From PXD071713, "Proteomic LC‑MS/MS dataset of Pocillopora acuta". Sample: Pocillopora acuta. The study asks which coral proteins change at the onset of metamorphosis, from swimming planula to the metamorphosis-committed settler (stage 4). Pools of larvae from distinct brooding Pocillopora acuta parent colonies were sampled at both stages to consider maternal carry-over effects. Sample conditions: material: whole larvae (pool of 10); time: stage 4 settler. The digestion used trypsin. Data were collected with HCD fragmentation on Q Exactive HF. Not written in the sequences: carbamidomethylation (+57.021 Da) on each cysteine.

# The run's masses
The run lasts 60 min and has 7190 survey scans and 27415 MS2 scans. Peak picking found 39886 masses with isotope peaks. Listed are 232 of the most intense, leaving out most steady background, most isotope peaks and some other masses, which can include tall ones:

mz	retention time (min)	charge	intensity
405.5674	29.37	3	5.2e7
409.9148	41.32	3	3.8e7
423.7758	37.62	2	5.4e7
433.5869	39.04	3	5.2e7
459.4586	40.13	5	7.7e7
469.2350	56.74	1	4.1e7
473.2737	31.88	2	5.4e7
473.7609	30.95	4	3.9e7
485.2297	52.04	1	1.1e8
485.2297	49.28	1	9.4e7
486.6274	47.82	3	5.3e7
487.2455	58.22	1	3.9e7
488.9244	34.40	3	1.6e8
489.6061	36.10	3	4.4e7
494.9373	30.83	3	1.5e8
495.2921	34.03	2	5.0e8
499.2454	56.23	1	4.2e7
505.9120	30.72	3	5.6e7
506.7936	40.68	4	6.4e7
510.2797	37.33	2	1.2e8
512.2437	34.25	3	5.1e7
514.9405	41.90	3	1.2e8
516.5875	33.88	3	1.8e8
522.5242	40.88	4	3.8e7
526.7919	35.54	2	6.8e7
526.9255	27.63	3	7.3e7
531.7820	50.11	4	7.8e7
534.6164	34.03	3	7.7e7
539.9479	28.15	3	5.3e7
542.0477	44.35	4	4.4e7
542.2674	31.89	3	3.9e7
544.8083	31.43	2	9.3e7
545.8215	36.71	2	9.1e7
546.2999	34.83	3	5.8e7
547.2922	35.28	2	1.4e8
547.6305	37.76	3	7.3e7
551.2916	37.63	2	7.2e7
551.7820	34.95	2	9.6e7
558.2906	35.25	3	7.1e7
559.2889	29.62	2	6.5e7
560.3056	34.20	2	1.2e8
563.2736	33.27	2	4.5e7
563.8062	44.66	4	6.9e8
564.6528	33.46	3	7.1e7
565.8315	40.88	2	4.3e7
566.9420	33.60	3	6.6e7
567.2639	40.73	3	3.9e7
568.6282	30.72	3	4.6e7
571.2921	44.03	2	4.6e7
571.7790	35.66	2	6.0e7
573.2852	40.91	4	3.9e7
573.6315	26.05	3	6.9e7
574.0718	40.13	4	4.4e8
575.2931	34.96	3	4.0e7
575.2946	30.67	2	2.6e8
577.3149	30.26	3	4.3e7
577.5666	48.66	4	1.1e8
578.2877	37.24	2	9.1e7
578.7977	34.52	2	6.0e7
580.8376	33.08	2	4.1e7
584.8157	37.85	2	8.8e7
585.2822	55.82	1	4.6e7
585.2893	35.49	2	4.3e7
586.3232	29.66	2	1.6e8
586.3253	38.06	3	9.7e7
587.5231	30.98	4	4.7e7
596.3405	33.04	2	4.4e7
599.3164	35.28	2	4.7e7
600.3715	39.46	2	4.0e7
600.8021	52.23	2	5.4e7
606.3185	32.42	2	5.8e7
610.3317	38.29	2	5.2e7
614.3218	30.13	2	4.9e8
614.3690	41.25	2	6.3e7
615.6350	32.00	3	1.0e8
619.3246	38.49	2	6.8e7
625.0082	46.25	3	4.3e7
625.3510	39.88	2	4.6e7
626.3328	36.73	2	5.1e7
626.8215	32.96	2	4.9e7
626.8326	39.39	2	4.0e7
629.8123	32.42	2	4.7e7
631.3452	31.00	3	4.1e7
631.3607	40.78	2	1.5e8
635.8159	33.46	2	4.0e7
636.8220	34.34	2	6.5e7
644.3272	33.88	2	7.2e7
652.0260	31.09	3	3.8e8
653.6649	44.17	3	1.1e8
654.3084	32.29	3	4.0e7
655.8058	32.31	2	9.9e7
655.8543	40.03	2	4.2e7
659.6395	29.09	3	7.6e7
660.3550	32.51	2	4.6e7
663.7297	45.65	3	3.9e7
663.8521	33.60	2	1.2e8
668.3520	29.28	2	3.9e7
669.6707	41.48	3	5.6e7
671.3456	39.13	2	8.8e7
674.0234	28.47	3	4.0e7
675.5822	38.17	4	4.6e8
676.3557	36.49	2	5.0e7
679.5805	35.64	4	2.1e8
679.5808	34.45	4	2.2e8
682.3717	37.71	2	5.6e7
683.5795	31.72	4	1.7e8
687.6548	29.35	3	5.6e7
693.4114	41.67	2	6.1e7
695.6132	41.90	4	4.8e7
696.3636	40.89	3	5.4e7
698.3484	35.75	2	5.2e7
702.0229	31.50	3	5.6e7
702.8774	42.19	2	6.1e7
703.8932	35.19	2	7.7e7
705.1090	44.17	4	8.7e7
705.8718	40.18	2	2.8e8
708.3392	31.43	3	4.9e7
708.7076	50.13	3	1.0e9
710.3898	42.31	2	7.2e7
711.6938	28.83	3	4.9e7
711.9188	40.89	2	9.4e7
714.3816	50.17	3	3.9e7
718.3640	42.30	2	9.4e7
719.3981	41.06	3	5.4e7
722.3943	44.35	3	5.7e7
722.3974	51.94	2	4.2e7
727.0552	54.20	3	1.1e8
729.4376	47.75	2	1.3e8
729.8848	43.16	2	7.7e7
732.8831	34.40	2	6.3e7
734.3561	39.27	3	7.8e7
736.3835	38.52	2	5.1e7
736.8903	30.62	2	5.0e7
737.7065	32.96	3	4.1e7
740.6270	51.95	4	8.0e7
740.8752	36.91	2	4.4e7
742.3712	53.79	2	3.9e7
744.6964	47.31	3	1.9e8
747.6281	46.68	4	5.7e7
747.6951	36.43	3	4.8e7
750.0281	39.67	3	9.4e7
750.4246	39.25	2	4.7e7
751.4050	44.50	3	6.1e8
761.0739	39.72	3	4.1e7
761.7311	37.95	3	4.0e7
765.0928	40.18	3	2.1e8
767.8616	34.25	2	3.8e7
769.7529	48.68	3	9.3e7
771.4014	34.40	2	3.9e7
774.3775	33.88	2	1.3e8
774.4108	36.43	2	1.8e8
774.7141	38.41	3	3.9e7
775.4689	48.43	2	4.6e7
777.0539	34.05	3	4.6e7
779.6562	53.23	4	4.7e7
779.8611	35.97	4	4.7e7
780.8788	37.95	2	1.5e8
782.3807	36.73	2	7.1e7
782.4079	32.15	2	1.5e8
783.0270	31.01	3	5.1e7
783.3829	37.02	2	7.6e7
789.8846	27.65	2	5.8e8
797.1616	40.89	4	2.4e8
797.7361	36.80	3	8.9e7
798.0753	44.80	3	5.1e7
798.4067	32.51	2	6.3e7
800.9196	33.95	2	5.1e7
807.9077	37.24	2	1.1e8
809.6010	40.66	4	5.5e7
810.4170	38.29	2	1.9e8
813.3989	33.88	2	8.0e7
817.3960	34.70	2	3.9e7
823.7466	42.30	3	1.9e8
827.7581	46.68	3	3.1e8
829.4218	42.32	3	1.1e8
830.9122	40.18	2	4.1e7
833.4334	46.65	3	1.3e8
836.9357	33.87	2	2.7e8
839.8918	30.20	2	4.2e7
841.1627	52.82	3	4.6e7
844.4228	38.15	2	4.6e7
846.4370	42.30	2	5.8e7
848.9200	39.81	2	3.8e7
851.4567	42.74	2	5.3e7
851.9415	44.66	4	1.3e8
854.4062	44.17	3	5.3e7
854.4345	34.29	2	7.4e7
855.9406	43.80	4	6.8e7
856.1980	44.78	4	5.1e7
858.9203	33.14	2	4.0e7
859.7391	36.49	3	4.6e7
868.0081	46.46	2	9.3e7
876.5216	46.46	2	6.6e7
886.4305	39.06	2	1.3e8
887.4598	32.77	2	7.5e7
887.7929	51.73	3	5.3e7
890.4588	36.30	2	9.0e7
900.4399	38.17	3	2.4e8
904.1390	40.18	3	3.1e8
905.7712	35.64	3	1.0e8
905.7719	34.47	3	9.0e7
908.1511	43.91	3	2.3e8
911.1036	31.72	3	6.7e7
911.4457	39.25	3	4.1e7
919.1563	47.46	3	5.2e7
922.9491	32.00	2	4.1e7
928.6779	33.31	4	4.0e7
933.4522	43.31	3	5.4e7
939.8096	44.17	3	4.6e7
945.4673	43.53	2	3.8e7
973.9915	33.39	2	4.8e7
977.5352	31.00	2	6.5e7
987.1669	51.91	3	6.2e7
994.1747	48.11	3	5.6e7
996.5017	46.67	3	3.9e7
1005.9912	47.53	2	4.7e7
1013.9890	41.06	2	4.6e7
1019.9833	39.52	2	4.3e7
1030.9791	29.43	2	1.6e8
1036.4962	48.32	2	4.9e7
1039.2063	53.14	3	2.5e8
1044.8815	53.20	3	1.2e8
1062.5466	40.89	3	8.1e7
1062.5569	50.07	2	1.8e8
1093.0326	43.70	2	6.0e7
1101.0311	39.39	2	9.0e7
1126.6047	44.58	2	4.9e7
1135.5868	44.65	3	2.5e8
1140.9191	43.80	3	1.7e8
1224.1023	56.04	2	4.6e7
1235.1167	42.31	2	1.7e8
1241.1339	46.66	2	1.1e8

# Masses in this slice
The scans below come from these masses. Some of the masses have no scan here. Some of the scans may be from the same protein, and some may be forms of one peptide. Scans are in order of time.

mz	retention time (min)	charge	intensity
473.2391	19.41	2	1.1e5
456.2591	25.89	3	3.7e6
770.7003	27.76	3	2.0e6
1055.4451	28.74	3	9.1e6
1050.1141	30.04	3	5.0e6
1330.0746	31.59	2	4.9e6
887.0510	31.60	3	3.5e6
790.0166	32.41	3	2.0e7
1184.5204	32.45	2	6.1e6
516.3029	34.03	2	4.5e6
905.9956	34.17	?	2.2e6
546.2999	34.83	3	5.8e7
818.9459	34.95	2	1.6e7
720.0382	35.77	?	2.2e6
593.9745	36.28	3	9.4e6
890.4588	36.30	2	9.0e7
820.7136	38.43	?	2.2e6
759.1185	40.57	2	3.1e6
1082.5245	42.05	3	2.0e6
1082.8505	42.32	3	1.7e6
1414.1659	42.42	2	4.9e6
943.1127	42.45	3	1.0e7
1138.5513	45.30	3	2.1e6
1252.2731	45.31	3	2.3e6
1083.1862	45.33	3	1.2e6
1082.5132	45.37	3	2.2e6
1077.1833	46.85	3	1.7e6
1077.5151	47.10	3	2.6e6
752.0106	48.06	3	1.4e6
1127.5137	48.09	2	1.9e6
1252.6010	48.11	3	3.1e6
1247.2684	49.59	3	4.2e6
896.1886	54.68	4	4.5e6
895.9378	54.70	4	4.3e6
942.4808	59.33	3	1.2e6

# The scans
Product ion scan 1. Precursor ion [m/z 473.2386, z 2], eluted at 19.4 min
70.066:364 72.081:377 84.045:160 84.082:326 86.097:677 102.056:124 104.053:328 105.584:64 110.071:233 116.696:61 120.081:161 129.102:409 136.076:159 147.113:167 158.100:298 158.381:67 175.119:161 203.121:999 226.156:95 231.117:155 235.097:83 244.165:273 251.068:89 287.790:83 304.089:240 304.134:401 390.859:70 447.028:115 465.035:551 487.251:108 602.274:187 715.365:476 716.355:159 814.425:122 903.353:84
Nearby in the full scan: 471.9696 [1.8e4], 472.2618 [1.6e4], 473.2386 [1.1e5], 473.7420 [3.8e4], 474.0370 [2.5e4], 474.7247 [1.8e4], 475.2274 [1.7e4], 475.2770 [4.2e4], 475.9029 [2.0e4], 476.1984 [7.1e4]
Peak annotations:
147.113	y1+
244.165	y2+
487.251	y4+
602.274	y5+
715.365	y6+
814.425	y7+
231.117	b2+
129.102	y1-H2O+
226.156	y2-H2O+
203.121	a2+
70.066	imm(P)
72.081	imm(V)
84.045	imm(E-H2O)
84.082	imm(K-NH3)
86.097	imm(L/I)
102.056	imm(E)
104.053	imm(M)
Proposed peptides:
1. MVLDENPK, probability 0.99
Source protein: Catalase (pdam_00001882, A0A3M6TQ00, Pocillopora damicornis)

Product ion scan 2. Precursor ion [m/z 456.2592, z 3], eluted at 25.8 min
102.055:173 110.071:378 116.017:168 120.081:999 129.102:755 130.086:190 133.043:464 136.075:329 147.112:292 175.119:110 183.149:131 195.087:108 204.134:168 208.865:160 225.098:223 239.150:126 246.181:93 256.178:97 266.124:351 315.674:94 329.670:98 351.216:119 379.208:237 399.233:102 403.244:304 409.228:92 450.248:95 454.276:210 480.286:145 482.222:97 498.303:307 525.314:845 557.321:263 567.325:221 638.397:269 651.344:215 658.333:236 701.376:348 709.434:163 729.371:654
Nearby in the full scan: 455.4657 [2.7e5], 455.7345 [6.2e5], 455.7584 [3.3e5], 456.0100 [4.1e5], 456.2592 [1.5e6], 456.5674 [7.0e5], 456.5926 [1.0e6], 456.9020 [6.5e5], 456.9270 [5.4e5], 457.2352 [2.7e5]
Peak annotations:
147.112	y1+
454.276	y4+
525.314	y5+
638.397	y6+
709.434	y7+
399.233	b3+
498.303	b4+
658.333	b5+
329.670	b5++
729.371	b6+
129.102	y1-H2O+
130.086	y1-NH3+
102.055	a1+
701.376	a6+
266.124	internal-AGH
379.208	internal-IAGH
110.071	imm(H)
133.043	imm(C(cam))
Proposed peptides:
1. ERLVCAIAGHLK, probability 0.99
Source protein: Catalase (pdam_00001882, A0A3M6TQ00, Pocillopora damicornis)

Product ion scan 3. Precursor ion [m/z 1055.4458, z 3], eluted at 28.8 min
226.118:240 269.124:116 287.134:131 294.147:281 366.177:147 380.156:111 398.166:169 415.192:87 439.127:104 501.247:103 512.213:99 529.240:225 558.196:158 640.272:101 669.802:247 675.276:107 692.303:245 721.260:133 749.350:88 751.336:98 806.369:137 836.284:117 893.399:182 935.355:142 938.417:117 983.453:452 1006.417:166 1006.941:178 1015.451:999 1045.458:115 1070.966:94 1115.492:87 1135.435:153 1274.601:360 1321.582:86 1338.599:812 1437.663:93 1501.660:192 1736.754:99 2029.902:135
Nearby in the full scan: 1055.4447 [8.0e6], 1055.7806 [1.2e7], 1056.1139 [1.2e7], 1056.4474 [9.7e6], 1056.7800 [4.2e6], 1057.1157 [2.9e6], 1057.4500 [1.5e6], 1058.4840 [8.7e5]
Peak annotations:
294.147	y2+
749.350	y6+
806.369	y7+
893.399	y8+
1338.599	y12+
669.802	y12++
1501.660	y13+
751.336	y13++
938.417	y16++
2029.902	y18+
1015.451	y18++
1115.492	y20++
398.166	b4+
558.196	b5+
721.260	b6+
836.284	b7+
935.355	b8+
1135.435	b10+
366.177	y6-H2O++
1274.601	y12-CH4SO+
1321.582	y12-NH3+
1437.663	y13-CH4SO+
983.453	y18-CH4SO++
1006.941	y18-NH3++
1070.966	y19-H2O++
380.156	b4-H2O+
226.118	internal-PQ
269.124	internal-GPN
439.127	internal-CYD
529.240	internal-PGPNY
692.303	internal-PGPNYY
Proposed peptides:
1. DGPQCYDVAEPGPNYYPNSFSGPKDDM(ox)K, probability 0.90
Source protein: Catalase (pdam_00001882, A0A3M6TQ00, Pocillopora damicornis)

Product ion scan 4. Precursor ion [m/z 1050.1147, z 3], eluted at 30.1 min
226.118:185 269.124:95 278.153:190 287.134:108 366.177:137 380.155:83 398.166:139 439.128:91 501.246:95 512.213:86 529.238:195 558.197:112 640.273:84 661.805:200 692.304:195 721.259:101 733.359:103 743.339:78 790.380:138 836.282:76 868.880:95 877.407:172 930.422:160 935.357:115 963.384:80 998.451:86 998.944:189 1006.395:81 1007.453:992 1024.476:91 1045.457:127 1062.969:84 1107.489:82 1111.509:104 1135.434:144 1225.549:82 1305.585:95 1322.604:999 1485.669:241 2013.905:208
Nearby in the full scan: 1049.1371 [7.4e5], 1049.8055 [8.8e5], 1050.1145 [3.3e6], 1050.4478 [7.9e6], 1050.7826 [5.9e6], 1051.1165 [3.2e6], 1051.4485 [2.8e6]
Relative to scan 3, this peptide measures about 15.99 Da lighter. Shared peaks include that scan's b4+, b5+, b6+, b7+, b8+ and b10+. Shifted by that mass: scan 3's y2+ to 278.153, y6+ to 733.359, y7+ to 790.380, y8+ to 877.407, y12+ to 1322.604.
Peak annotations:
278.153	y2+
733.359	y6+
790.380	y7+
877.407	y8+
1024.476	y9+
1111.509	y10+
1225.549	y11+
1322.604	y12+
661.805	y12++
1485.669	y13+
743.339	y13++
930.422	y16++
2013.905	y18+
1007.453	y18++
1107.489	y20++
398.166	b4+
558.197	b5+
721.259	b6+
836.282	b7+
935.357	b8+
1006.395	b9+
1135.434	b10+
1305.585	y12-NH3+
998.451	y18-H2O++
998.944	y18-NH3++
1062.969	y19-H2O++
380.155	b4-H2O+
226.118	internal-PQ
269.124	internal-GPN
366.177	internal-PGPN
439.128	internal-CYD
529.238	internal-PGPNY
692.304	internal-PGPNYY
Proposed peptides:
1. DGPQCYDVAEPGPNYYPNSFSGPKDDMK, probability 0.99
Source protein: Catalase (pdam_00001882, A0A3M6TQ00, Pocillopora damicornis)

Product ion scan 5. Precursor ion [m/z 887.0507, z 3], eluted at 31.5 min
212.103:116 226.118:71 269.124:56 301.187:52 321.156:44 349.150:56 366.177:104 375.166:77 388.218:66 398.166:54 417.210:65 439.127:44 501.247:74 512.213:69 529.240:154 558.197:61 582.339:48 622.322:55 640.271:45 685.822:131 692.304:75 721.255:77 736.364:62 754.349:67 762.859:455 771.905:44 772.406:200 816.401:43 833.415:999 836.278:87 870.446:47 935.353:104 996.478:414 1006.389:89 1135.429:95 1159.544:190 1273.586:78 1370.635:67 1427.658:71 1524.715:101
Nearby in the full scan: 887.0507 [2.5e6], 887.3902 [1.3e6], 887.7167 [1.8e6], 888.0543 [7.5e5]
Against scan 4, the neutral mass is about 489.19 Da lighter. The peaks in common include that scan's b4+, b5+, b6+, b8+, b9+ and b10+. Shifted by that mass: that scan's y7+ to 301.187 (y3+ here), y8+ to 388.218 (y4+ here), y10+ to 622.322 (y6+ here), y11+ to 736.364 (y7+ here), y12+ to 833.415 (y8+ here).
Peak annotations:
301.187	y3+
388.218	y4+
622.322	y6+
736.364	y7+
833.415	y8+
417.210	y8++
996.478	y9+
1159.544	y10+
1273.586	y11+
1370.635	y12+
685.822	y12++
1427.658	y13+
1524.715	y14+
762.859	y14++
398.166	b4+
558.197	b5+
721.255	b6+
935.353	b8+
1006.389	b9+
1135.429	b10+
754.349	y14-NH3++
212.103	internal-PN
226.118	internal-PQ
269.124	internal-GPN
349.150	internal-NSF
366.177	internal-PGPN
375.166	internal-PNY
439.127	internal-CYD
529.240	internal-PGPNY
692.304	internal-PGPNYY
Proposed peptides:
1. DGPQCYDVAEPGPNYYPNSFSGPK, probability 0.99
Source protein: Catalase (pdam_00001882, A0A3M6TQ00, Pocillopora damicornis)

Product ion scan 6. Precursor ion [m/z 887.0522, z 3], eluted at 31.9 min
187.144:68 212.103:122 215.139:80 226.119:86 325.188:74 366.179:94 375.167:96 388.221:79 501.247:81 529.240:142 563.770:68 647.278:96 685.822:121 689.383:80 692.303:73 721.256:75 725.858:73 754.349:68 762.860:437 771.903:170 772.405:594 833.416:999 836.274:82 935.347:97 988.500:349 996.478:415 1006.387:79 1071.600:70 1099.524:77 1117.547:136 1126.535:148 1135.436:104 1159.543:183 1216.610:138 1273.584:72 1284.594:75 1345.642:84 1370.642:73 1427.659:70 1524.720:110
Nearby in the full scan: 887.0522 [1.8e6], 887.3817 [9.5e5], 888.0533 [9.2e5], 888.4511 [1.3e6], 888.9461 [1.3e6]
The same precursor as scan 5 and at about the same time. The peaks in common include that scan's y9+, y10+, y11+, y12+, y12++, y13+, y14+ and y14++.
Peak annotations:
388.221	y4+
833.416	y8+
996.478	y9+
1159.543	y10+
1273.584	y11+
1370.642	y12+
685.822	y12++
1427.659	y13+
1524.720	y14+
762.860	y14++
721.256	b6+
1006.387	b9+
1135.436	b10+
754.349	y14-NH3++
212.103	internal-PN
226.119	internal-PQ
366.179	internal-PGPN
375.167	internal-PNY
529.240	internal-PGPNY
692.303	internal-PGPNYY
Proposed peptides:
1. DGPQCYDVAEPGPNYYPNSFSGPK, probability 0.99
Source protein: Catalase (pdam_00001882, A0A3M6TQ00, Pocillopora damicornis)
Apparently also in the isolation window: TITLEVEPSDSIENVK/2 at m/z 887.46, with b2+ 215.139, y6+ 689.383, y9+ 988.500, y11+ 1216.610, y12+ 1345.642

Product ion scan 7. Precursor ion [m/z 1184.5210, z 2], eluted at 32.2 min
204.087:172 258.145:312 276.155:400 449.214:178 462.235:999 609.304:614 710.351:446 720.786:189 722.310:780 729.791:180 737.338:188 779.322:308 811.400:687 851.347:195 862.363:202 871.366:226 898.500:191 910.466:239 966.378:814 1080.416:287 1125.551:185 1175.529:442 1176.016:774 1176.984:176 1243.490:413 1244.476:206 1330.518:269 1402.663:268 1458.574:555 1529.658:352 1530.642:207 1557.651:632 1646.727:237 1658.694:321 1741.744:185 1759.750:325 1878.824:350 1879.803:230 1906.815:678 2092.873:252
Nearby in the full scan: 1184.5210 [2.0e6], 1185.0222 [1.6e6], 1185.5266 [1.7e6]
Peak annotations:
276.155	y2+
462.235	y3+
609.304	y4+
710.351	y5+
811.400	y6+
910.466	y7+
1125.551	y9+
1402.663	y11+
1646.727	y13+
449.214	b3+
722.310	b6+
851.347	b7+
966.378	b8+
1080.416	b9+
1243.490	b10+
1330.518	b11+
1458.574	b12+
729.791	b12++
1557.651	b13+
779.322	b13++
1658.694	b14+
1759.750	b15+
1906.815	b16+
2092.873	b17+
258.145	y2-H2O+
720.786	b12-H2O++
1741.744	b15-H2O+
871.366	b15-H2O++
1529.658	a13+
1878.824	a16+
1176.016	prec-NH3++
Proposed peptides:
1. RYETGDEDNYSQVTTFWEK, probability 0.99
Source protein: Catalase (pdam_00001882, A0A3M6TQ00, Pocillopora damicornis)

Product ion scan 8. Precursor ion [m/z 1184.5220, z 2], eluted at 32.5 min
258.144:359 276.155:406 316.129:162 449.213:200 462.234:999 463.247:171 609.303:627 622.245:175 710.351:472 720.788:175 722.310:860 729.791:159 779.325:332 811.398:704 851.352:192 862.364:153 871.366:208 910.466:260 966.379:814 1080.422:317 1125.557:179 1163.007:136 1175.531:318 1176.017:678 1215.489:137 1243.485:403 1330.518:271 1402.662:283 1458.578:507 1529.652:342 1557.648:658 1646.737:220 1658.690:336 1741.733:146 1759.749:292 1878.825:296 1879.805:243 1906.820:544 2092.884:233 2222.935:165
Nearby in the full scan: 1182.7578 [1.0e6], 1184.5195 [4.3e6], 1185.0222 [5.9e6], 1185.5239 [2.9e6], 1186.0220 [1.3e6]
Same precursor as scan 7 and at about the same time. Recurring here: scan 7's y3+, y4+, y5+, y6+, y7+, y9+, y11+ and y13+.
Peak annotations:
276.155	y2+
462.234	y3+
609.303	y4+
710.351	y5+
811.398	y6+
910.466	y7+
1125.557	y9+
1402.662	y11+
1646.737	y13+
449.213	b3+
722.310	b6+
851.352	b7+
966.379	b8+
1080.422	b9+
1243.485	b10+
622.245	b10++
1330.518	b11+
1458.578	b12+
729.791	b12++
1557.648	b13+
779.325	b13++
1658.690	b14+
1759.749	b15+
1906.820	b16+
2092.884	b17+
258.144	y2-H2O+
720.788	b12-H2O++
1741.733	b15-H2O+
871.366	b15-H2O++
1215.489	a10+
1529.652	a13+
1176.017	prec-NH3++
316.129	internal-WE
Proposed peptides:
1. RYETGDEDNYSQVTTFWEK, probability 0.99
Source protein: Catalase (pdam_00001882, A0A3M6TQ00, Pocillopora damicornis)

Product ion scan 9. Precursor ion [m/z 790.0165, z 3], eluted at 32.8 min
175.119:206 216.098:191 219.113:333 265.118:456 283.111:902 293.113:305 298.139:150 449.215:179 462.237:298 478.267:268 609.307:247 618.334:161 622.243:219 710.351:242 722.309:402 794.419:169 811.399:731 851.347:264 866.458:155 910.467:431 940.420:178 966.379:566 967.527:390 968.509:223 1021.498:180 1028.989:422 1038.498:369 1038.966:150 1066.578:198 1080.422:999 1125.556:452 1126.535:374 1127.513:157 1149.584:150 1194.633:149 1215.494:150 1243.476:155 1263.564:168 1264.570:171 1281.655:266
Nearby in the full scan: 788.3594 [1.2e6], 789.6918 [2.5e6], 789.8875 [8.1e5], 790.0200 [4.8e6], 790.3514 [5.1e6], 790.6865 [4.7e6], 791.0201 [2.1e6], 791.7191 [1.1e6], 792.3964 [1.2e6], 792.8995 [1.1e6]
Same neutral mass as scan 7, in a different charge state. The peaks in common include scan 7's b9+, b10+, y3+, y4+, y5+, y6+, y7+ and y9+.
Peak annotations:
462.237	y3+
609.307	y4+
710.351	y5+
811.399	y6+
910.467	y7+
1125.556	y9+
449.215	b3+
722.309	b6+
851.347	b7+
966.379	b8+
1080.422	b9+
1243.476	b10+
622.243	b10++
1021.498	y8-NH3+
1215.494	a10+
216.098	internal-SQ
265.118	internal-YE-CO
293.113	internal-YE
Proposed peptides:
1. RYETGDEDNYSQVTTFWEK, probability 0.99
Source protein: Catalase (pdam_00001882, A0A3M6TQ00, Pocillopora damicornis)

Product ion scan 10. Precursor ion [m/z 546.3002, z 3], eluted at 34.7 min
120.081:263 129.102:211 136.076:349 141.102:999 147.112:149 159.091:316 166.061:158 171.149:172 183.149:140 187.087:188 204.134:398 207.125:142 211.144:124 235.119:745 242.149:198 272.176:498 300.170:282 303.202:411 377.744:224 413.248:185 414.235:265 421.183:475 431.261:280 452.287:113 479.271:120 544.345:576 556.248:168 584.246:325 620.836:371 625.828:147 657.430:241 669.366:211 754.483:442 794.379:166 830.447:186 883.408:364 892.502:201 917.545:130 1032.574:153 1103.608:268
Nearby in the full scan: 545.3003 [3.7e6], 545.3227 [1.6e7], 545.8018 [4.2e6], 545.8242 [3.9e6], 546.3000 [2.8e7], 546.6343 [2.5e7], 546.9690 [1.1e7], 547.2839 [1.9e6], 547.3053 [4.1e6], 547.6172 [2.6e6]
Peak annotations:
147.112	y1+
204.134	y2+
303.202	y3+
431.261	y4+
544.345	y5+
657.430	y6+
754.483	y7+
377.744	y7++
917.545	y8+
1032.574	y9+
1103.608	y10+
620.836	y11++
669.366	y12++
300.170	b2+
883.408	b7+
129.102	y1-H2O+
413.248	y4-H2O+
414.235	y4-NH3+
272.176	a2+
183.149	internal-PL-CO
207.125	internal-PH-CO
211.144	internal-PL
235.119	internal-PH
242.149	internal-IQ
421.183	internal-PHAD
452.287	internal-PLIQ
584.246	internal-PHADY
136.076	imm(Y)
159.091	imm(W)
Proposed peptides:
1. IWPHADYPLIQVGK, probability 0.99
Source protein: Catalase (pdam_00001882, A0A3M6TQ00, Pocillopora damicornis)

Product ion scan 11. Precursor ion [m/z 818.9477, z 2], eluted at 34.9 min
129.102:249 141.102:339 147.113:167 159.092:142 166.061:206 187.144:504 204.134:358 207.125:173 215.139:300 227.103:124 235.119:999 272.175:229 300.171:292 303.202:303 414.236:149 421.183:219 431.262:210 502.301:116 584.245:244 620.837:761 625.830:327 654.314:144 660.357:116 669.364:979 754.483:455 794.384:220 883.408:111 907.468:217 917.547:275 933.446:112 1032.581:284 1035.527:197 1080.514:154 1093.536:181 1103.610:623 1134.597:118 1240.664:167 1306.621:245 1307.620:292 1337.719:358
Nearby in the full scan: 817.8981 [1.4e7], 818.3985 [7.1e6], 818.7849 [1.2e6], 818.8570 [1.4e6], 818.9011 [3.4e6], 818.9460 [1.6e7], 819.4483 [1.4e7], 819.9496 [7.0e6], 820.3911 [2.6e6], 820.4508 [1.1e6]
Same neutral mass as scan 10, in a different charge state and at about the same time. Shared peaks include scan 10's y3+, y4+, y7+, y8+, y9+, y10+, y11++ and y12++.
Peak annotations:
147.113	y1+
204.134	y2+
303.202	y3+
431.262	y4+
754.483	y7+
917.547	y8+
1032.581	y9+
1103.610	y10+
1240.664	y11+
620.837	y11++
1337.719	y12+
669.364	y12++
300.171	b2+
883.408	b7+
1093.536	b9+
129.102	y1-H2O+
414.236	y4-NH3+
660.357	y12-H2O++
272.175	a2+
207.125	internal-PH-CO
235.119	internal-PH
421.183	internal-PHAD
584.245	internal-PHADY
159.092	imm(W)
Proposed peptides:
1. IWPHADYPLIQVGK, probability 0.99
Source protein: Catalase (pdam_00001882, A0A3M6TQ00, Pocillopora damicornis)

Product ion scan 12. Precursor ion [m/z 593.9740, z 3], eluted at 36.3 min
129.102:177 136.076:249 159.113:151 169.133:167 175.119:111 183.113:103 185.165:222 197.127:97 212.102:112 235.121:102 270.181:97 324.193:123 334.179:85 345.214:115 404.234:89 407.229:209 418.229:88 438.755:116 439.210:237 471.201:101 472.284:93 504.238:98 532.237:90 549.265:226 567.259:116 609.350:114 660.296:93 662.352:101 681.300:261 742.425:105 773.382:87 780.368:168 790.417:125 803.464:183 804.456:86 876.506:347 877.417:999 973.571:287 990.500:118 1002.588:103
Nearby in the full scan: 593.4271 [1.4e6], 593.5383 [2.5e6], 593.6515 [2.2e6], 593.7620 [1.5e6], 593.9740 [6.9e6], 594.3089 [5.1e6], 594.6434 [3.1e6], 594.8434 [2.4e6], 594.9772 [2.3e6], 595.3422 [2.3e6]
Peak annotations:
407.229	y3+
567.259	y4+
681.300	y5+
780.368	y6+
877.417	y7+
439.210	y7++
990.500	y8+
549.265	b5+
662.352	b6+
790.417	b7+
129.102	y1-H2O+
532.237	b5-NH3+
773.382	b7-NH3+
169.133	internal-PV-CO
197.127	internal-PV
471.201	internal-PVNC
136.076	imm(Y)
Proposed peptides:
1. LGTNYLQLPVNCPYK, probability 0.99
Source protein: Catalase (pdam_00001882, A0A3M6TQ00, Pocillopora damicornis)

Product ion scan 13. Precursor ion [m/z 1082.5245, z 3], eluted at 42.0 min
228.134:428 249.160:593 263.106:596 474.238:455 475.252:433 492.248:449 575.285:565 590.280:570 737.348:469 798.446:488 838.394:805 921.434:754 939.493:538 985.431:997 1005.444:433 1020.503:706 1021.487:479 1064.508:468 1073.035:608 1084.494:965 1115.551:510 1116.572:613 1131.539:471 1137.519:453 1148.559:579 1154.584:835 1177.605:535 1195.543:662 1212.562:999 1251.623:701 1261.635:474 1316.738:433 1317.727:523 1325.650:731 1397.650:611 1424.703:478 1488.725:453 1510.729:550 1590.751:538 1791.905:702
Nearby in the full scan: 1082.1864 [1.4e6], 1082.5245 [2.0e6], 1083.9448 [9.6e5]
Peak annotations:
475.252	y4+
590.280	y5+
737.348	y6+
838.394	y7+
985.431	y8+
1084.494	y9+
1212.562	y10+
1325.650	y11+
1488.725	y12+
492.248	b4+
1154.584	b10+
1251.623	b11+
921.434	y8-CH4SO+
1020.503	y9-CH4SO+
1148.559	y10-CH4SO+
1195.543	y10-NH3+
1424.703	y12-CH4SO+
474.238	b4-H2O+
249.160	a2+
228.134	internal-QV
Proposed peptides:
1. LYNTISNGKYPSWTMYIQVM(ox)TFDQAEK with an M+1 precursor, probability 0.90
Source protein: Catalase (pdam_00001882, A0A3M6TQ00, Pocillopora damicornis)

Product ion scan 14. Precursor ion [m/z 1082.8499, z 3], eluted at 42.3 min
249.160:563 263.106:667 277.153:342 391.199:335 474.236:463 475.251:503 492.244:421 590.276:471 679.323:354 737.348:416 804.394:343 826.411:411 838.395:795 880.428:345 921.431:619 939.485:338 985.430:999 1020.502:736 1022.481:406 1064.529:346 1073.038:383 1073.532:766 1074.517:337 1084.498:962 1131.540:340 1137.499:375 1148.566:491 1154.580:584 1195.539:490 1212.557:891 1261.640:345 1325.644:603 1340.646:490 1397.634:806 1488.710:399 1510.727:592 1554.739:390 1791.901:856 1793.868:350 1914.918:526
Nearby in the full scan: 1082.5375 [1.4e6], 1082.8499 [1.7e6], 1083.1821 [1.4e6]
Peak annotations:
475.251	y4+
590.276	y5+
737.348	y6+
838.395	y7+
985.430	y8+
1084.498	y9+
1212.557	y10+
1325.644	y11+
1488.710	y12+
277.153	b2+
391.199	b3+
492.244	b4+
1154.580	b10+
921.431	y8-CH4SO+
1020.502	y9-CH4SO+
1148.566	y10-CH4SO+
1195.539	y10-NH3+
1261.640	y11-CH4SO+
474.236	b4-H2O+
804.394	b14-H2O++
249.160	a2+
Proposed peptides:
1. LYNTISNGKYPSWTMYIQVM(ox)TFDQAEK with an M+2 precursor, probability 0.98
Source protein: Catalase (pdam_00001882, A0A3M6TQ00, Pocillopora damicornis)

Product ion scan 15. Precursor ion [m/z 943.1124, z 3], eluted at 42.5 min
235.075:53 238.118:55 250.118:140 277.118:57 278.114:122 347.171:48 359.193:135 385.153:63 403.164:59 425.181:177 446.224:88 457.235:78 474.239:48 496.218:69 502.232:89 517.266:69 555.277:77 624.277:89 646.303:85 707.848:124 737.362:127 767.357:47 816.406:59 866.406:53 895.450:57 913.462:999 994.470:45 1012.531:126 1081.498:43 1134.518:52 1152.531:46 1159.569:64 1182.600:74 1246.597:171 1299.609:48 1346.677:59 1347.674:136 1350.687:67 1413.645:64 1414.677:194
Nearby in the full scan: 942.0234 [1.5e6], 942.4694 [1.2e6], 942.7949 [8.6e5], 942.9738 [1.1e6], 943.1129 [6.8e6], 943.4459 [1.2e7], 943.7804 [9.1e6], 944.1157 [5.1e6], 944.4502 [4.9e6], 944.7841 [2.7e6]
Peak annotations:
359.193	y3+
446.224	y4+
517.266	y5+
646.303	y6+
816.406	y8+
913.462	y9+
457.235	y9++
1012.531	y10+
1159.569	y11+
1246.597	y12+
1414.677	y14+
707.848	y14++
278.114	b2+
425.181	b3+
496.218	b4+
624.277	b5+
737.362	b6+
866.406	b7+
994.470	b8+
1081.498	b9+
1152.531	b10+
1299.609	b11+
1413.645	b12+
895.450	y9-H2O+
1182.600	y12-CH4SO+
1350.687	y14-CH4SO+
1134.518	b10-H2O+
250.118	a2+
235.075	internal-SM(ox)
347.171	internal-FAQ
403.164	internal-PASM(ox)
502.232	internal-PASM(ox)V
555.277	internal-PGIEAS
Proposed peptides:
1. NYFAQIEQSAFNPASM(ox)VPGIEASPDK, probability 0.99
Source protein: Catalase (pdam_00001882, A0A3M6TQ00, Pocillopora damicornis)

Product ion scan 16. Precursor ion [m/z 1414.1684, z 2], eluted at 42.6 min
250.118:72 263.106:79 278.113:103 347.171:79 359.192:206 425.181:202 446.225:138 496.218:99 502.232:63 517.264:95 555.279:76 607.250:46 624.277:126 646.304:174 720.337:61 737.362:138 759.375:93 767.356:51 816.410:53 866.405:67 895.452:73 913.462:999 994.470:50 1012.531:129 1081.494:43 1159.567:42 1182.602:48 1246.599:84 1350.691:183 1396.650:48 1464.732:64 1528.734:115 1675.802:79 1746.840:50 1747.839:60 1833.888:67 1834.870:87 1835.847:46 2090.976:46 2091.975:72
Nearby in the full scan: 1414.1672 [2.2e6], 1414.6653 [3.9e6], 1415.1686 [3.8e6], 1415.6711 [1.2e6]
The same neutral mass as scan 15, at another charge and at about the same time. Shared peaks include that scan's y4+, y5+, y6+, y8+, y9+, y10+, y11+ and y12+.
Peak annotations:
359.192	y3+
446.225	y4+
517.264	y5+
646.304	y6+
816.410	y8+
913.462	y9+
1012.531	y10+
1159.567	y11+
1246.599	y12+
1528.734	y15+
1675.802	y16+
1746.840	y17+
2090.976	y20+
278.113	b2+
425.181	b3+
496.218	b4+
624.277	b5+
737.362	b6+
866.405	b7+
994.470	b8+
1081.494	b9+
895.452	y9-H2O+
1182.602	y12-CH4SO+
1350.691	y14-CH4SO+
1464.732	y15-CH4SO+
607.250	b5-NH3+
720.337	b6-NH3+
250.118	a2+
347.171	internal-FAQ
502.232	internal-PASM(ox)V
555.279	internal-PGIEAS
1747.839	y17+ 13C
2091.975	y20+ 13C
Proposed peptides:
1. NYFAQIEQSAFNPASM(ox)VPGIEASPDK, probability 0.99
Source protein: Catalase (pdam_00001882, A0A3M6TQ00, Pocillopora damicornis)

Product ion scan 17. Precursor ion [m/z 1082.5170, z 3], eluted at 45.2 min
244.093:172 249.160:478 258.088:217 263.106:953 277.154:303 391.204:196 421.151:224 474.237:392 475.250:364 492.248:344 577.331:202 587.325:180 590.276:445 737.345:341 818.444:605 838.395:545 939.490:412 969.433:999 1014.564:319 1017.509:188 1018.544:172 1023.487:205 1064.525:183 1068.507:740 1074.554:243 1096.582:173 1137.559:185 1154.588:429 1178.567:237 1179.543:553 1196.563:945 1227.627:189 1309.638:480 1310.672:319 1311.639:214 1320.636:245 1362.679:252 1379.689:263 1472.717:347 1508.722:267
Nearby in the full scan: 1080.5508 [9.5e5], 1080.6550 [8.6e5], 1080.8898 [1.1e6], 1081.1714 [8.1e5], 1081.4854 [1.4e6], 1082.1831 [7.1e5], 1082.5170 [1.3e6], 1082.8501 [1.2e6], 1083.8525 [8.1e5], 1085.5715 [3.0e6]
Peak annotations:
475.250	y4+
590.276	y5+
737.345	y6+
838.395	y7+
969.433	y8+
1068.507	y9+
1196.563	y10+
1309.638	y11+
1472.717	y12+
277.154	b2+
391.204	b3+
492.248	b4+
1154.588	b10+
1178.567	y10-H2O+
1179.543	y10-NH3+
474.237	b4-H2O+
587.325	b5-H2O+
1137.559	b10-NH3+
1320.636	b12-H2O+
249.160	a2+
244.093	internal-DQ
Proposed peptides:
1. LYNTISNGKYPSWTM(ox)YIQVMTFDQAEK with an M+1 precursor, probability 0.85
2. LYNTISNGKYPSW(ox)TMYIQVMTFDQAEK with an M+1 precursor, probability 0.05
The site of the modification is ambiguous.
Source protein: Catalase (pdam_00001882, A0A3M6TQ00, Pocillopora damicornis)

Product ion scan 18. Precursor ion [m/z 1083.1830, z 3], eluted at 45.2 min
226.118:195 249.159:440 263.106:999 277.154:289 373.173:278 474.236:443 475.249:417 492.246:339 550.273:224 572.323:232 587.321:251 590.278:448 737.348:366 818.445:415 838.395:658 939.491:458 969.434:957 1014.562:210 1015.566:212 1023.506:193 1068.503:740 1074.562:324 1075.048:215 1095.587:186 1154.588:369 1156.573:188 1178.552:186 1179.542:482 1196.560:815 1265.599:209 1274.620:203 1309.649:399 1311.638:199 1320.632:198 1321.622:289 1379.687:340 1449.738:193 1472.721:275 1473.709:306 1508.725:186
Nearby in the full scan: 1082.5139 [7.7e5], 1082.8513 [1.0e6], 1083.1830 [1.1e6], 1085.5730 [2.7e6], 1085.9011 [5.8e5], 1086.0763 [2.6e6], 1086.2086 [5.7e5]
Peak annotations:
475.249	y4+
590.278	y5+
737.348	y6+
838.395	y7+
969.434	y8+
1068.503	y9+
1196.560	y10+
1309.649	y11+
1472.721	y12+
277.154	b2+
492.246	b4+
1154.588	b10+
1178.552	y10-H2O+
1179.542	y10-NH3+
474.236	b4-H2O+
587.321	b5-H2O+
249.159	a2+
Proposed peptides:
1. LYNTISNGKYPSWTM(ox)YIQVMTFDQAEK with an M+3 precursor, probability 0.85
2. LYNTISNGKYPSW(ox)TMYIQVMTFDQAEK with an M+3 precursor, probability 0.10
The site of the modification is ambiguous.
Source protein: Catalase (pdam_00001882, A0A3M6TQ00, Pocillopora damicornis)

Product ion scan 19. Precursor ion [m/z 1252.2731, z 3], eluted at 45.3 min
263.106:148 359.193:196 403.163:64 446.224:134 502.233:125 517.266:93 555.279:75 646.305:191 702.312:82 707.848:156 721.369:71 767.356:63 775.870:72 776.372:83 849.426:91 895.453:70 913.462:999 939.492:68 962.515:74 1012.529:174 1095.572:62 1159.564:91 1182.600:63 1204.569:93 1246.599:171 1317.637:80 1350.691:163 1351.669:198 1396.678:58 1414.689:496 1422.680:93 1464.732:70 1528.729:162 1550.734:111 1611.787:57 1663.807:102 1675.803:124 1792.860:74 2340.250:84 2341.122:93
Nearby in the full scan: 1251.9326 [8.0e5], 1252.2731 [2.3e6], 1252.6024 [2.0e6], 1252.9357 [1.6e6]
Peak annotations:
359.193	y3+
446.224	y4+
517.266	y5+
646.305	y6+
913.462	y9+
1012.529	y10+
1159.564	y11+
1246.599	y12+
1317.637	y13+
1414.689	y14+
707.848	y14++
1528.729	y15+
1675.803	y16+
702.312	b6+
1204.569	b10+
1422.680	b12+
1550.734	b13+
775.870	b13++
1663.807	b14+
1792.860	b15+
895.453	y9-H2O+
1095.572	y11-CH4SO+
1182.600	y12-CH4SO+
1350.691	y14-CH4SO+
1396.678	y14-H2O+
1464.732	y15-CH4SO+
767.356	b13-NH3++
403.163	internal-PASM(ox)
502.233	internal-PASM(ox)V
555.279	internal-PGIEAS
721.369	internal-PKNYFA
776.372	b13++ 13C
Proposed peptides:
1. MVLDENPKNYFAQIEQSAFNPASM(ox)VPGIEASPDK with an M+1 precursor, probability 0.98
Source protein: Catalase (pdam_00001882, A0A3M6TQ00, Pocillopora damicornis)

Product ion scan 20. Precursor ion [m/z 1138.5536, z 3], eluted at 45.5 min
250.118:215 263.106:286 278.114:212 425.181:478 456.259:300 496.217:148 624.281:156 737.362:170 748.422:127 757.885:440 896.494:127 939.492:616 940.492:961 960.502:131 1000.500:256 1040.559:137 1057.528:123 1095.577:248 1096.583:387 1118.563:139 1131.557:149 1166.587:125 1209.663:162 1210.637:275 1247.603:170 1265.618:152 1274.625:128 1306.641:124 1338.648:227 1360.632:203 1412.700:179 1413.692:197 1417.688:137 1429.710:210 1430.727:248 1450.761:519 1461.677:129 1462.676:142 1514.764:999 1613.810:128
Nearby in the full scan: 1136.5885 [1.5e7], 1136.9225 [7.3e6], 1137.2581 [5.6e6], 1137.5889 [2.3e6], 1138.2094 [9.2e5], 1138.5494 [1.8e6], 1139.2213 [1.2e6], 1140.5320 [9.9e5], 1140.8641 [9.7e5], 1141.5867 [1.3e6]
Peak annotations:
748.422	y6+
960.502	y8+
1118.563	y10+
1247.603	y11+
1417.688	y13+
1514.764	y14+
757.885	y14++
1613.810	y15+
1000.500	y19++
1057.528	y20++
1166.587	y22++
1338.648	y25++
278.114	b2+
425.181	b3+
496.217	b4+
624.281	b5+
737.362	b6+
456.259	y4-NH3+
896.494	y8-CH4SO+
1450.761	y14-CH4SO+
1265.618	y24-NH3++
1306.641	y25-CH4SO++
1461.677	b27-H2O++
250.118	a2+
Proposed peptides:
1. NYFAQIEQSAFNPASMVPGIEASPDKM(ox)LQGR with an M+1 precursor, probability 0.95
Source protein: Catalase (pdam_00001882, A0A3M6TQ00, Pocillopora damicornis)

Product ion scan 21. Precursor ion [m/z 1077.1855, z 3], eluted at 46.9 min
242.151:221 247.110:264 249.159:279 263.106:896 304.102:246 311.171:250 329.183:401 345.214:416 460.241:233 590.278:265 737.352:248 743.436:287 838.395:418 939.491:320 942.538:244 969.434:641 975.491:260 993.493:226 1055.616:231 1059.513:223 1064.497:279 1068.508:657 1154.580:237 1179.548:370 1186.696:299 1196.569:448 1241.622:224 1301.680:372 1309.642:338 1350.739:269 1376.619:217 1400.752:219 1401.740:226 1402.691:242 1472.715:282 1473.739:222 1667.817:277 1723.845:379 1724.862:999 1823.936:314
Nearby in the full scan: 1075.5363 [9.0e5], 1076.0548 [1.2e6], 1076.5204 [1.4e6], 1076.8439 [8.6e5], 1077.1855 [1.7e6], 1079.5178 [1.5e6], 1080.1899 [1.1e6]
Peak annotations:
590.278	y5+
737.352	y6+
838.395	y7+
969.434	y8+
1068.508	y9+
1196.569	y10+
1309.642	y11+
1472.715	y12+
1154.580	b10+
329.183	y3-H2O+
1179.548	y10-NH3+
249.159	a2+
Proposed peptides:
1. LYNTISNGKYPSWTMYIQVMTFDQAEK with an M+1 precursor, probability 0.90
Source protein: Catalase (pdam_00001882, A0A3M6TQ00, Pocillopora damicornis)

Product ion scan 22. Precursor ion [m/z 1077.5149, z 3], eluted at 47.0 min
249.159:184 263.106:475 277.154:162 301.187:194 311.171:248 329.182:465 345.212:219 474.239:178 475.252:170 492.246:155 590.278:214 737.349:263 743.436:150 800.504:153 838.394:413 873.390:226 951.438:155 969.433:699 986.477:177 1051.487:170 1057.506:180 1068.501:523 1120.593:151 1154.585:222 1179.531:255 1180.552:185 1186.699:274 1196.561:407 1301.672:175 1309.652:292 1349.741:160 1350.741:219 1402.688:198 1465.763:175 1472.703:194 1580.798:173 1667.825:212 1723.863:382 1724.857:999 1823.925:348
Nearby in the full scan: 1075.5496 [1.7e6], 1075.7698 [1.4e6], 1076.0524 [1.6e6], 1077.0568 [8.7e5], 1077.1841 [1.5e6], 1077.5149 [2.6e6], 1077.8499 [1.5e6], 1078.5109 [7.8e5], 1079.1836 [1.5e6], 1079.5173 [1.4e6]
Peak annotations:
475.252	y4+
590.278	y5+
737.349	y6+
838.394	y7+
969.433	y8+
1068.501	y9+
1196.561	y10+
1309.652	y11+
1472.703	y12+
277.154	b2+
492.246	b4+
1154.585	b10+
329.182	y3-H2O+
1051.487	y9-NH3+
1179.531	y10-NH3+
474.239	b4-H2O+
249.159	a2+
Proposed peptides:
1. LYNTISNGKYPSWTMYIQVMTFDQAEK with an M+2 precursor, probability 0.80
2. LYNTISN(deam)GKYPSWTMYIQVMTFDQAEK with an M+1 precursor, probability 0.10
The extra dalton could be deamidation or an isotope peak.
Source protein: Catalase (pdam_00001882, A0A3M6TQ00, Pocillopora damicornis)

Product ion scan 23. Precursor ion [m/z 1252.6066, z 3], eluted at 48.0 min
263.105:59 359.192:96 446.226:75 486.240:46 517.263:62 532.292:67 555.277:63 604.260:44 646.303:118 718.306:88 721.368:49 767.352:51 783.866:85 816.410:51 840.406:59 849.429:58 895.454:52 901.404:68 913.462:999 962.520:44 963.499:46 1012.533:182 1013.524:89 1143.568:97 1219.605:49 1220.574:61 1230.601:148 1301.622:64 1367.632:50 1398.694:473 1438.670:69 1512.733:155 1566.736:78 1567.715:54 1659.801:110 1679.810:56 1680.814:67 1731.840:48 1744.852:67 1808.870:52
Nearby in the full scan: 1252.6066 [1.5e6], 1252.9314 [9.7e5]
Peak annotations:
359.192	y3+
446.226	y4+
517.263	y5+
646.303	y6+
816.410	y8+
913.462	y9+
1012.533	y10+
1143.568	y11+
1230.601	y12+
1301.622	y13+
1398.694	y14+
1512.733	y15+
1659.801	y16+
604.260	b5+
718.306	b6+
1220.574	b10+
1367.632	b11+
1438.670	b12+
1566.736	b13+
783.866	b13++
1679.810	b14+
840.406	b14++
1808.870	b15+
895.454	y9-H2O+
1744.852	b15-CH4SO+
486.240	internal-PASMV
555.277	internal-PGIEAS
721.368	internal-PKNYFA
1680.814	b14+ 13C
Proposed peptides:
1. M(ox)VLDENPKNYFAQIEQSAFNPASMVPGIEASPDK with an M+2 precursor, probability 0.98
Source protein: Catalase (pdam_00001882, A0A3M6TQ00, Pocillopora damicornis)

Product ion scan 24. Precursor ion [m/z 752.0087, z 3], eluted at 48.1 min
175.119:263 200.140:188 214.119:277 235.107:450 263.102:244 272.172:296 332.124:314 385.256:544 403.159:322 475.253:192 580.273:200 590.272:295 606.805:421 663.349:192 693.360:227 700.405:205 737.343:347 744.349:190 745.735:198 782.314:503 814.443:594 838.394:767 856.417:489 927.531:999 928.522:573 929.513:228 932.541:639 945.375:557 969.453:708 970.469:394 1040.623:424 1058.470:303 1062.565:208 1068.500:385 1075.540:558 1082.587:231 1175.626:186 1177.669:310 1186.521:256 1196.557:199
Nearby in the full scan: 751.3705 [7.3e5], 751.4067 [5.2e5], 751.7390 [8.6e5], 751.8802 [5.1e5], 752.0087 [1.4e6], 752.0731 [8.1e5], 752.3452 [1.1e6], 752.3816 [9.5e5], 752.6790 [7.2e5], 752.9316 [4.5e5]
Peak annotations:
475.253	y4+
590.272	y5+
737.343	y6+
838.394	y7+
1068.500	y9+
1196.557	y10+
782.314	b6+
945.375	b7+
1058.470	b8+
1186.521	b9+
Proposed peptides:
1. YPSWTM(ox)YIQVMTFDQAEK, probability 0.98
Source protein: Catalase (pdam_00001882, A0A3M6TQ00, Pocillopora damicornis)
Apparently also in the isolation window: KSDEAVNLAFHILNTVDIPR/3 at m/z 751.41, with y1+ 175.119, y2+ 272.172, y3+ 385.256, b7+ 744.349, y7+ 814.443, b10+ 1075.540, y10+ 1177.669

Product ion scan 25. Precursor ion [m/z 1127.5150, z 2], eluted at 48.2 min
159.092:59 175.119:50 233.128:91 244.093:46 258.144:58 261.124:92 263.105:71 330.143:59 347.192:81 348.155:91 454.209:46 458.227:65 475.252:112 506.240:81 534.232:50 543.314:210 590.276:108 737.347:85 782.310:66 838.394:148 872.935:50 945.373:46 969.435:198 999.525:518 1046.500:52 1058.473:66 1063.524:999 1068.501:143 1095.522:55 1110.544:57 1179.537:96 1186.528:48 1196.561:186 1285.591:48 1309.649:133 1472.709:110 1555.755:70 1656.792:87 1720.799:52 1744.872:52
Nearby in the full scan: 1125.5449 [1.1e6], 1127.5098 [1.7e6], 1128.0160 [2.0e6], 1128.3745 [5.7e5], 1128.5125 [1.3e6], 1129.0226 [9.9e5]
The same neutral mass as scan 24, at another charge and at about the same time. Recurring here: that scan's b8+, b9+, y4+, y5+, y6+, y7+, y9+ and y10+.
Peak annotations:
347.192	y3+
475.252	y4+
590.276	y5+
737.347	y6+
838.394	y7+
969.435	y8+
1068.501	y9+
1196.561	y10+
1309.649	y11+
1472.709	y12+
1720.799	y14+
261.124	b2+
348.155	b3+
534.232	b4+
782.310	b6+
945.373	b7+
1058.473	b8+
1186.528	b9+
1285.591	b10+
258.144	y2-H2O+
458.227	y4-NH3+
1179.537	y10-NH3+
1555.755	y13-CH4SO+
1656.792	y14-CH4SO+
330.143	b3-H2O+
233.128	a2+
506.240	a4+
244.093	internal-DQ
263.105	internal-FD
159.092	imm(W)
Proposed peptides:
1. YPSWTM(ox)YIQVMTFDQAEK, probability 0.99
Source protein: Catalase (pdam_00001882, A0A3M6TQ00, Pocillopora damicornis)

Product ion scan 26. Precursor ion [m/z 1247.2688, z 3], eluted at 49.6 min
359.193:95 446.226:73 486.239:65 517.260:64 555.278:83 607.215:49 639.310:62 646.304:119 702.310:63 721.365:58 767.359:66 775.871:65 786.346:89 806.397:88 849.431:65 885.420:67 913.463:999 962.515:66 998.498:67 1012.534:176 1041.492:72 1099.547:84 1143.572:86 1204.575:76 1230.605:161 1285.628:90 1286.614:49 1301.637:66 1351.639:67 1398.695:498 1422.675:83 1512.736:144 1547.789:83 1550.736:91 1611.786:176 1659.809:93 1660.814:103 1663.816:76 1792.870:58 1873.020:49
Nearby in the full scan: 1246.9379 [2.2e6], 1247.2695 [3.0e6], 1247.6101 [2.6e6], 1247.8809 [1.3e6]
Peak annotations:
359.193	y3+
446.226	y4+
517.260	y5+
646.304	y6+
913.463	y9+
1012.534	y10+
1143.572	y11+
1230.605	y12+
1301.637	y13+
1398.695	y14+
1512.736	y15+
1659.809	y16+
702.310	b6+
1204.575	b10+
1351.639	b11+
1422.675	b12+
1550.736	b13+
775.871	b13++
1663.816	b14+
1792.870	b15+
767.359	b13-NH3++
486.239	internal-PASMV
555.278	internal-PGIEAS
721.365	internal-PKNYFA
1660.814	y16+ 13C
Proposed peptides:
1. MVLDENPKNYFAQIEQSAFNPASMVPGIEASPDK with an M+2 precursor, probability 0.95
Source protein: Catalase (pdam_00001882, A0A3M6TQ00, Pocillopora damicornis)

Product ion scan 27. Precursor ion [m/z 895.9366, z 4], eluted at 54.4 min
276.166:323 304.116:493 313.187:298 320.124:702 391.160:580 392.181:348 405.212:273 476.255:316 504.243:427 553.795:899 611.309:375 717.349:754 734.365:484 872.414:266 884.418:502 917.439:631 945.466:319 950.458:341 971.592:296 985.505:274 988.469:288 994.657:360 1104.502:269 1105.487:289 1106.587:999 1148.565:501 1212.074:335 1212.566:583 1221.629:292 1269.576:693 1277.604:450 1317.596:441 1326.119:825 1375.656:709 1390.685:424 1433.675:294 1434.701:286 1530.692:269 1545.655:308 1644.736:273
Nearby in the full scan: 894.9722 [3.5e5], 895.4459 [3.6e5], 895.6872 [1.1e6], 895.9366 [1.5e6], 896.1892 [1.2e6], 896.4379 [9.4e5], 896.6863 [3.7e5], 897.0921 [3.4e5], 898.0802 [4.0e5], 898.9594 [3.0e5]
Peak annotations:
276.166	y2+
405.212	y3+
734.365	y6+
1106.587	y9+
553.795	y9++
1221.629	y10+
611.309	y10++
1433.675	y12+
717.349	y12++
1104.502	y18++
1212.074	y20++
1269.576	y21++
1326.119	y22++
884.418	y22+++
1375.656	y23++
917.439	y23+++
950.458	y24+++
988.469	y25+++
320.124	b3+
391.160	b4+
504.243	b5+
1530.692	y13-H2O+
1317.596	y22-NH3++
1277.604	b23-NH3++
313.187	internal-NVV
1212.566	y20++ 13C
Proposed peptides:
1. GFDALLNVVLDNTTECLRDPDDPFKLTDETR with an M+1 precursor, probability 0.90
2. GFDALLN(deam)VVLDNTTECLRDPDDPFKLTDETR, probability 0.10
The extra dalton could be deamidation or an isotope peak.
Source protein: U6 snRNA-associated Sm-like protein LSm7 (pdam_00010525, A0A3M6V5D4, Pocillopora damicornis)

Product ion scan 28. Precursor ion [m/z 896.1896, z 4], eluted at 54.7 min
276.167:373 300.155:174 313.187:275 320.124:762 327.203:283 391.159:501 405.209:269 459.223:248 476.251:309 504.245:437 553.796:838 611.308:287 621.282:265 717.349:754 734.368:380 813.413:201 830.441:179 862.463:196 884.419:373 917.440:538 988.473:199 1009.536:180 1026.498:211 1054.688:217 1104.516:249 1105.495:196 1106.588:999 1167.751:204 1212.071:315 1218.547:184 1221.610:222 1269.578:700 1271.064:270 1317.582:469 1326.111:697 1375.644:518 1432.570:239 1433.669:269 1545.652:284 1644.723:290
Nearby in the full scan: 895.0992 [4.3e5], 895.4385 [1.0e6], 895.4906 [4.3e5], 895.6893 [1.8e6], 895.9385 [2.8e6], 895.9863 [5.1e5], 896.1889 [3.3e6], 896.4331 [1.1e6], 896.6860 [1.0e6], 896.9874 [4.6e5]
Peak annotations:
276.167	y2+
405.209	y3+
621.282	y5+
734.368	y6+
862.463	y7+
1009.536	y8+
1106.588	y9+
553.796	y9++
1221.610	y10+
611.308	y10++
717.349	y12++
1104.516	y18++
1212.071	y20++
1269.578	y21++
1326.111	y22++
884.419	y22+++
1375.644	y23++
917.440	y23+++
988.473	y25+++
320.124	b3+
391.159	b4+
504.245	b5+
830.441	b8+
813.413	b8-NH3+
476.251	a5+
300.155	internal-DAL
313.187	internal-NVV
327.203	internal-LNV
Proposed peptides:
1. GFDALLNVVLDNTTECLRDPDDPFKLTDETR with an M+2 precursor, probability 0.99
Source protein: U6 snRNA-associated Sm-like protein LSm7 (pdam_00010525, A0A3M6V5D4, Pocillopora damicornis)

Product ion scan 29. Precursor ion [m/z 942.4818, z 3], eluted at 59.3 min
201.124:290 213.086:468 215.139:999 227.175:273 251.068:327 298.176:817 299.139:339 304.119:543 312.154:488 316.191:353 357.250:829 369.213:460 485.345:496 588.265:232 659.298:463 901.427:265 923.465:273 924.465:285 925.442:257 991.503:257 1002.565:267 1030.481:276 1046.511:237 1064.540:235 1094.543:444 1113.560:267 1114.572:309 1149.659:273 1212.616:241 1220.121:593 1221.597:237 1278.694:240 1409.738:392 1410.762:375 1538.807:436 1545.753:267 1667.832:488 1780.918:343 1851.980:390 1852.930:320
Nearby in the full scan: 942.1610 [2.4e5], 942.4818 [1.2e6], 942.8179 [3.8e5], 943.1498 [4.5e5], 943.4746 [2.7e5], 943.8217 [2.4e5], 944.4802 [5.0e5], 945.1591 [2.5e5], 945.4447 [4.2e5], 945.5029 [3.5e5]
Peak annotations:
357.250	y3+
485.345	y4+
1149.659	y9+
1278.694	y10+
1409.738	y11+
1538.807	y12+
1667.832	y13+
1780.918	y14+
1851.980	y15+
1064.540	y17++
1220.121	y20++
215.139	b2+
316.191	b3+
298.176	b3-H2O+
369.213	b4-H2O+
213.086	internal-PD
312.154	internal-PDV
588.265	internal-PDVFE
Proposed peptides:
1. TLTAPDVFEALEEMEFEQFIKPLK, probability 0.99
Source protein: DNA polymerase epsilon subunit 3 (PMEA_00020270, A0AAU9XB90, Pocillopora meandrina)

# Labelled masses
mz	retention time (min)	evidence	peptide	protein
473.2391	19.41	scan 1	MVLDENPK	Catalase (A0A3M6TQ00)
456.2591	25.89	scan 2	ERLVCAIAGHLK	Catalase (A0A3M6TQ00)
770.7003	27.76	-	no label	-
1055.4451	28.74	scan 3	DGPQCYDVAEPGPNYYPNSFSGPKDDM(ox)K	Catalase (A0A3M6TQ00)
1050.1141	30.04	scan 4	DGPQCYDVAEPGPNYYPNSFSGPKDDMK	Catalase (A0A3M6TQ00)
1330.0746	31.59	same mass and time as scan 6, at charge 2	DGPQCYDVAEPGPNYYPNSFSGPK	Catalase (A0A3M6TQ00)
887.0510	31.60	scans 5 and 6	DGPQCYDVAEPGPNYYPNSFSGPK	Catalase (A0A3M6TQ00)
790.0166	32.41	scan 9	RYETGDEDNYSQVTTFWEK	Catalase (A0A3M6TQ00)
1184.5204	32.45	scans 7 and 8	RYETGDEDNYSQVTTFWEK	Catalase (A0A3M6TQ00)
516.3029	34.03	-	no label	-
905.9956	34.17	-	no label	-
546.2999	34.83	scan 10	IWPHADYPLIQVGK	Catalase (A0A3M6TQ00)
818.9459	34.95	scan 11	IWPHADYPLIQVGK	Catalase (A0A3M6TQ00)
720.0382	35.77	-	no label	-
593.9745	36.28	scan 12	LGTNYLQLPVNCPYK	Catalase (A0A3M6TQ00)
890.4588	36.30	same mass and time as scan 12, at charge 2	LGTNYLQLPVNCPYK	Catalase (A0A3M6TQ00)
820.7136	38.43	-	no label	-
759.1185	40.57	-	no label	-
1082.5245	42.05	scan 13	LYNTISNGKYPSWTMYIQVM(ox)TFDQAEK with an M+1 precursor	Catalase (A0A3M6TQ00)
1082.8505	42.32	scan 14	LYNTISNGKYPSWTMYIQVM(ox)TFDQAEK with an M+2 precursor	Catalase (A0A3M6TQ00)
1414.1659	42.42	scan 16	NYFAQIEQSAFNPASM(ox)VPGIEASPDK	Catalase (A0A3M6TQ00)
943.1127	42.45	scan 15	NYFAQIEQSAFNPASM(ox)VPGIEASPDK	Catalase (A0A3M6TQ00)
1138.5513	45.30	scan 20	NYFAQIEQSAFNPASMVPGIEASPDKM(ox)LQGR with an M+1 precursor	Catalase (A0A3M6TQ00)
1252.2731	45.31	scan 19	MVLDENPKNYFAQIEQSAFNPASM(ox)VPGIEASPDK with an M+1 precursor	Catalase (A0A3M6TQ00)
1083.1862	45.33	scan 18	LYNTISNGKYPSWTM(ox)YIQVMTFDQAEK with an M+3 precursor (site uncertain)	Catalase (A0A3M6TQ00)
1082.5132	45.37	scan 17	LYNTISNGKYPSWTM(ox)YIQVMTFDQAEK with an M+1 precursor (site uncertain)	Catalase (A0A3M6TQ00)
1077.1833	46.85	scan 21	LYNTISNGKYPSWTMYIQVMTFDQAEK with an M+1 precursor	Catalase (A0A3M6TQ00)
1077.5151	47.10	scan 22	LYNTISNGKYPSWTMYIQVMTFDQAEK with an M+2 precursor (uncertain)	Catalase (A0A3M6TQ00)
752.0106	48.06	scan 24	YPSWTM(ox)YIQVMTFDQAEK	Catalase (A0A3M6TQ00)
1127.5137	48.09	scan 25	YPSWTM(ox)YIQVMTFDQAEK	Catalase (A0A3M6TQ00)
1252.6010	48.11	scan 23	M(ox)VLDENPKNYFAQIEQSAFNPASMVPGIEASPDK with an M+2 precursor	Catalase (A0A3M6TQ00)
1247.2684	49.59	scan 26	MVLDENPKNYFAQIEQSAFNPASMVPGIEASPDK with an M+2 precursor	Catalase (A0A3M6TQ00)
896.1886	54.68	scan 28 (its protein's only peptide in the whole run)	GFDALLNVVLDNTTECLRDPDDPFKLTDETR with an M+2 precursor	U6 snRNA-associated Sm-like protein LSm7 (A0A3M6V5D4) (rests on one peptide)
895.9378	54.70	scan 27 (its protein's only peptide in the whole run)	GFDALLNVVLDNTTECLRDPDDPFKLTDETR with an M+1 precursor	U6 snRNA-associated Sm-like protein LSm7 (A0A3M6V5D4) (rests on one peptide)
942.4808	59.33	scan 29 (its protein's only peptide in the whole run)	TLTAPDVFEALEEMEFEQFIKPLK	DNA polymerase epsilon subunit 3 (A0AAU9XB90) (rests on one peptide)

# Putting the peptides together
- Scans 1, 2, 3, 4, 5, 6, 7, 8, 9, 10, 11, 12, 13, 14, 15, 16, 17, 18, 19, 20, 21, 22, 23, 24, 25 and 26: 12 peptides of Catalase (pdam_00001882, A0A3M6TQ00, Pocillopora damicornis). These scans cover residues 285-311, 322-374, 386-400, 412-439, 453-471 and 479-490 of its 540 residues.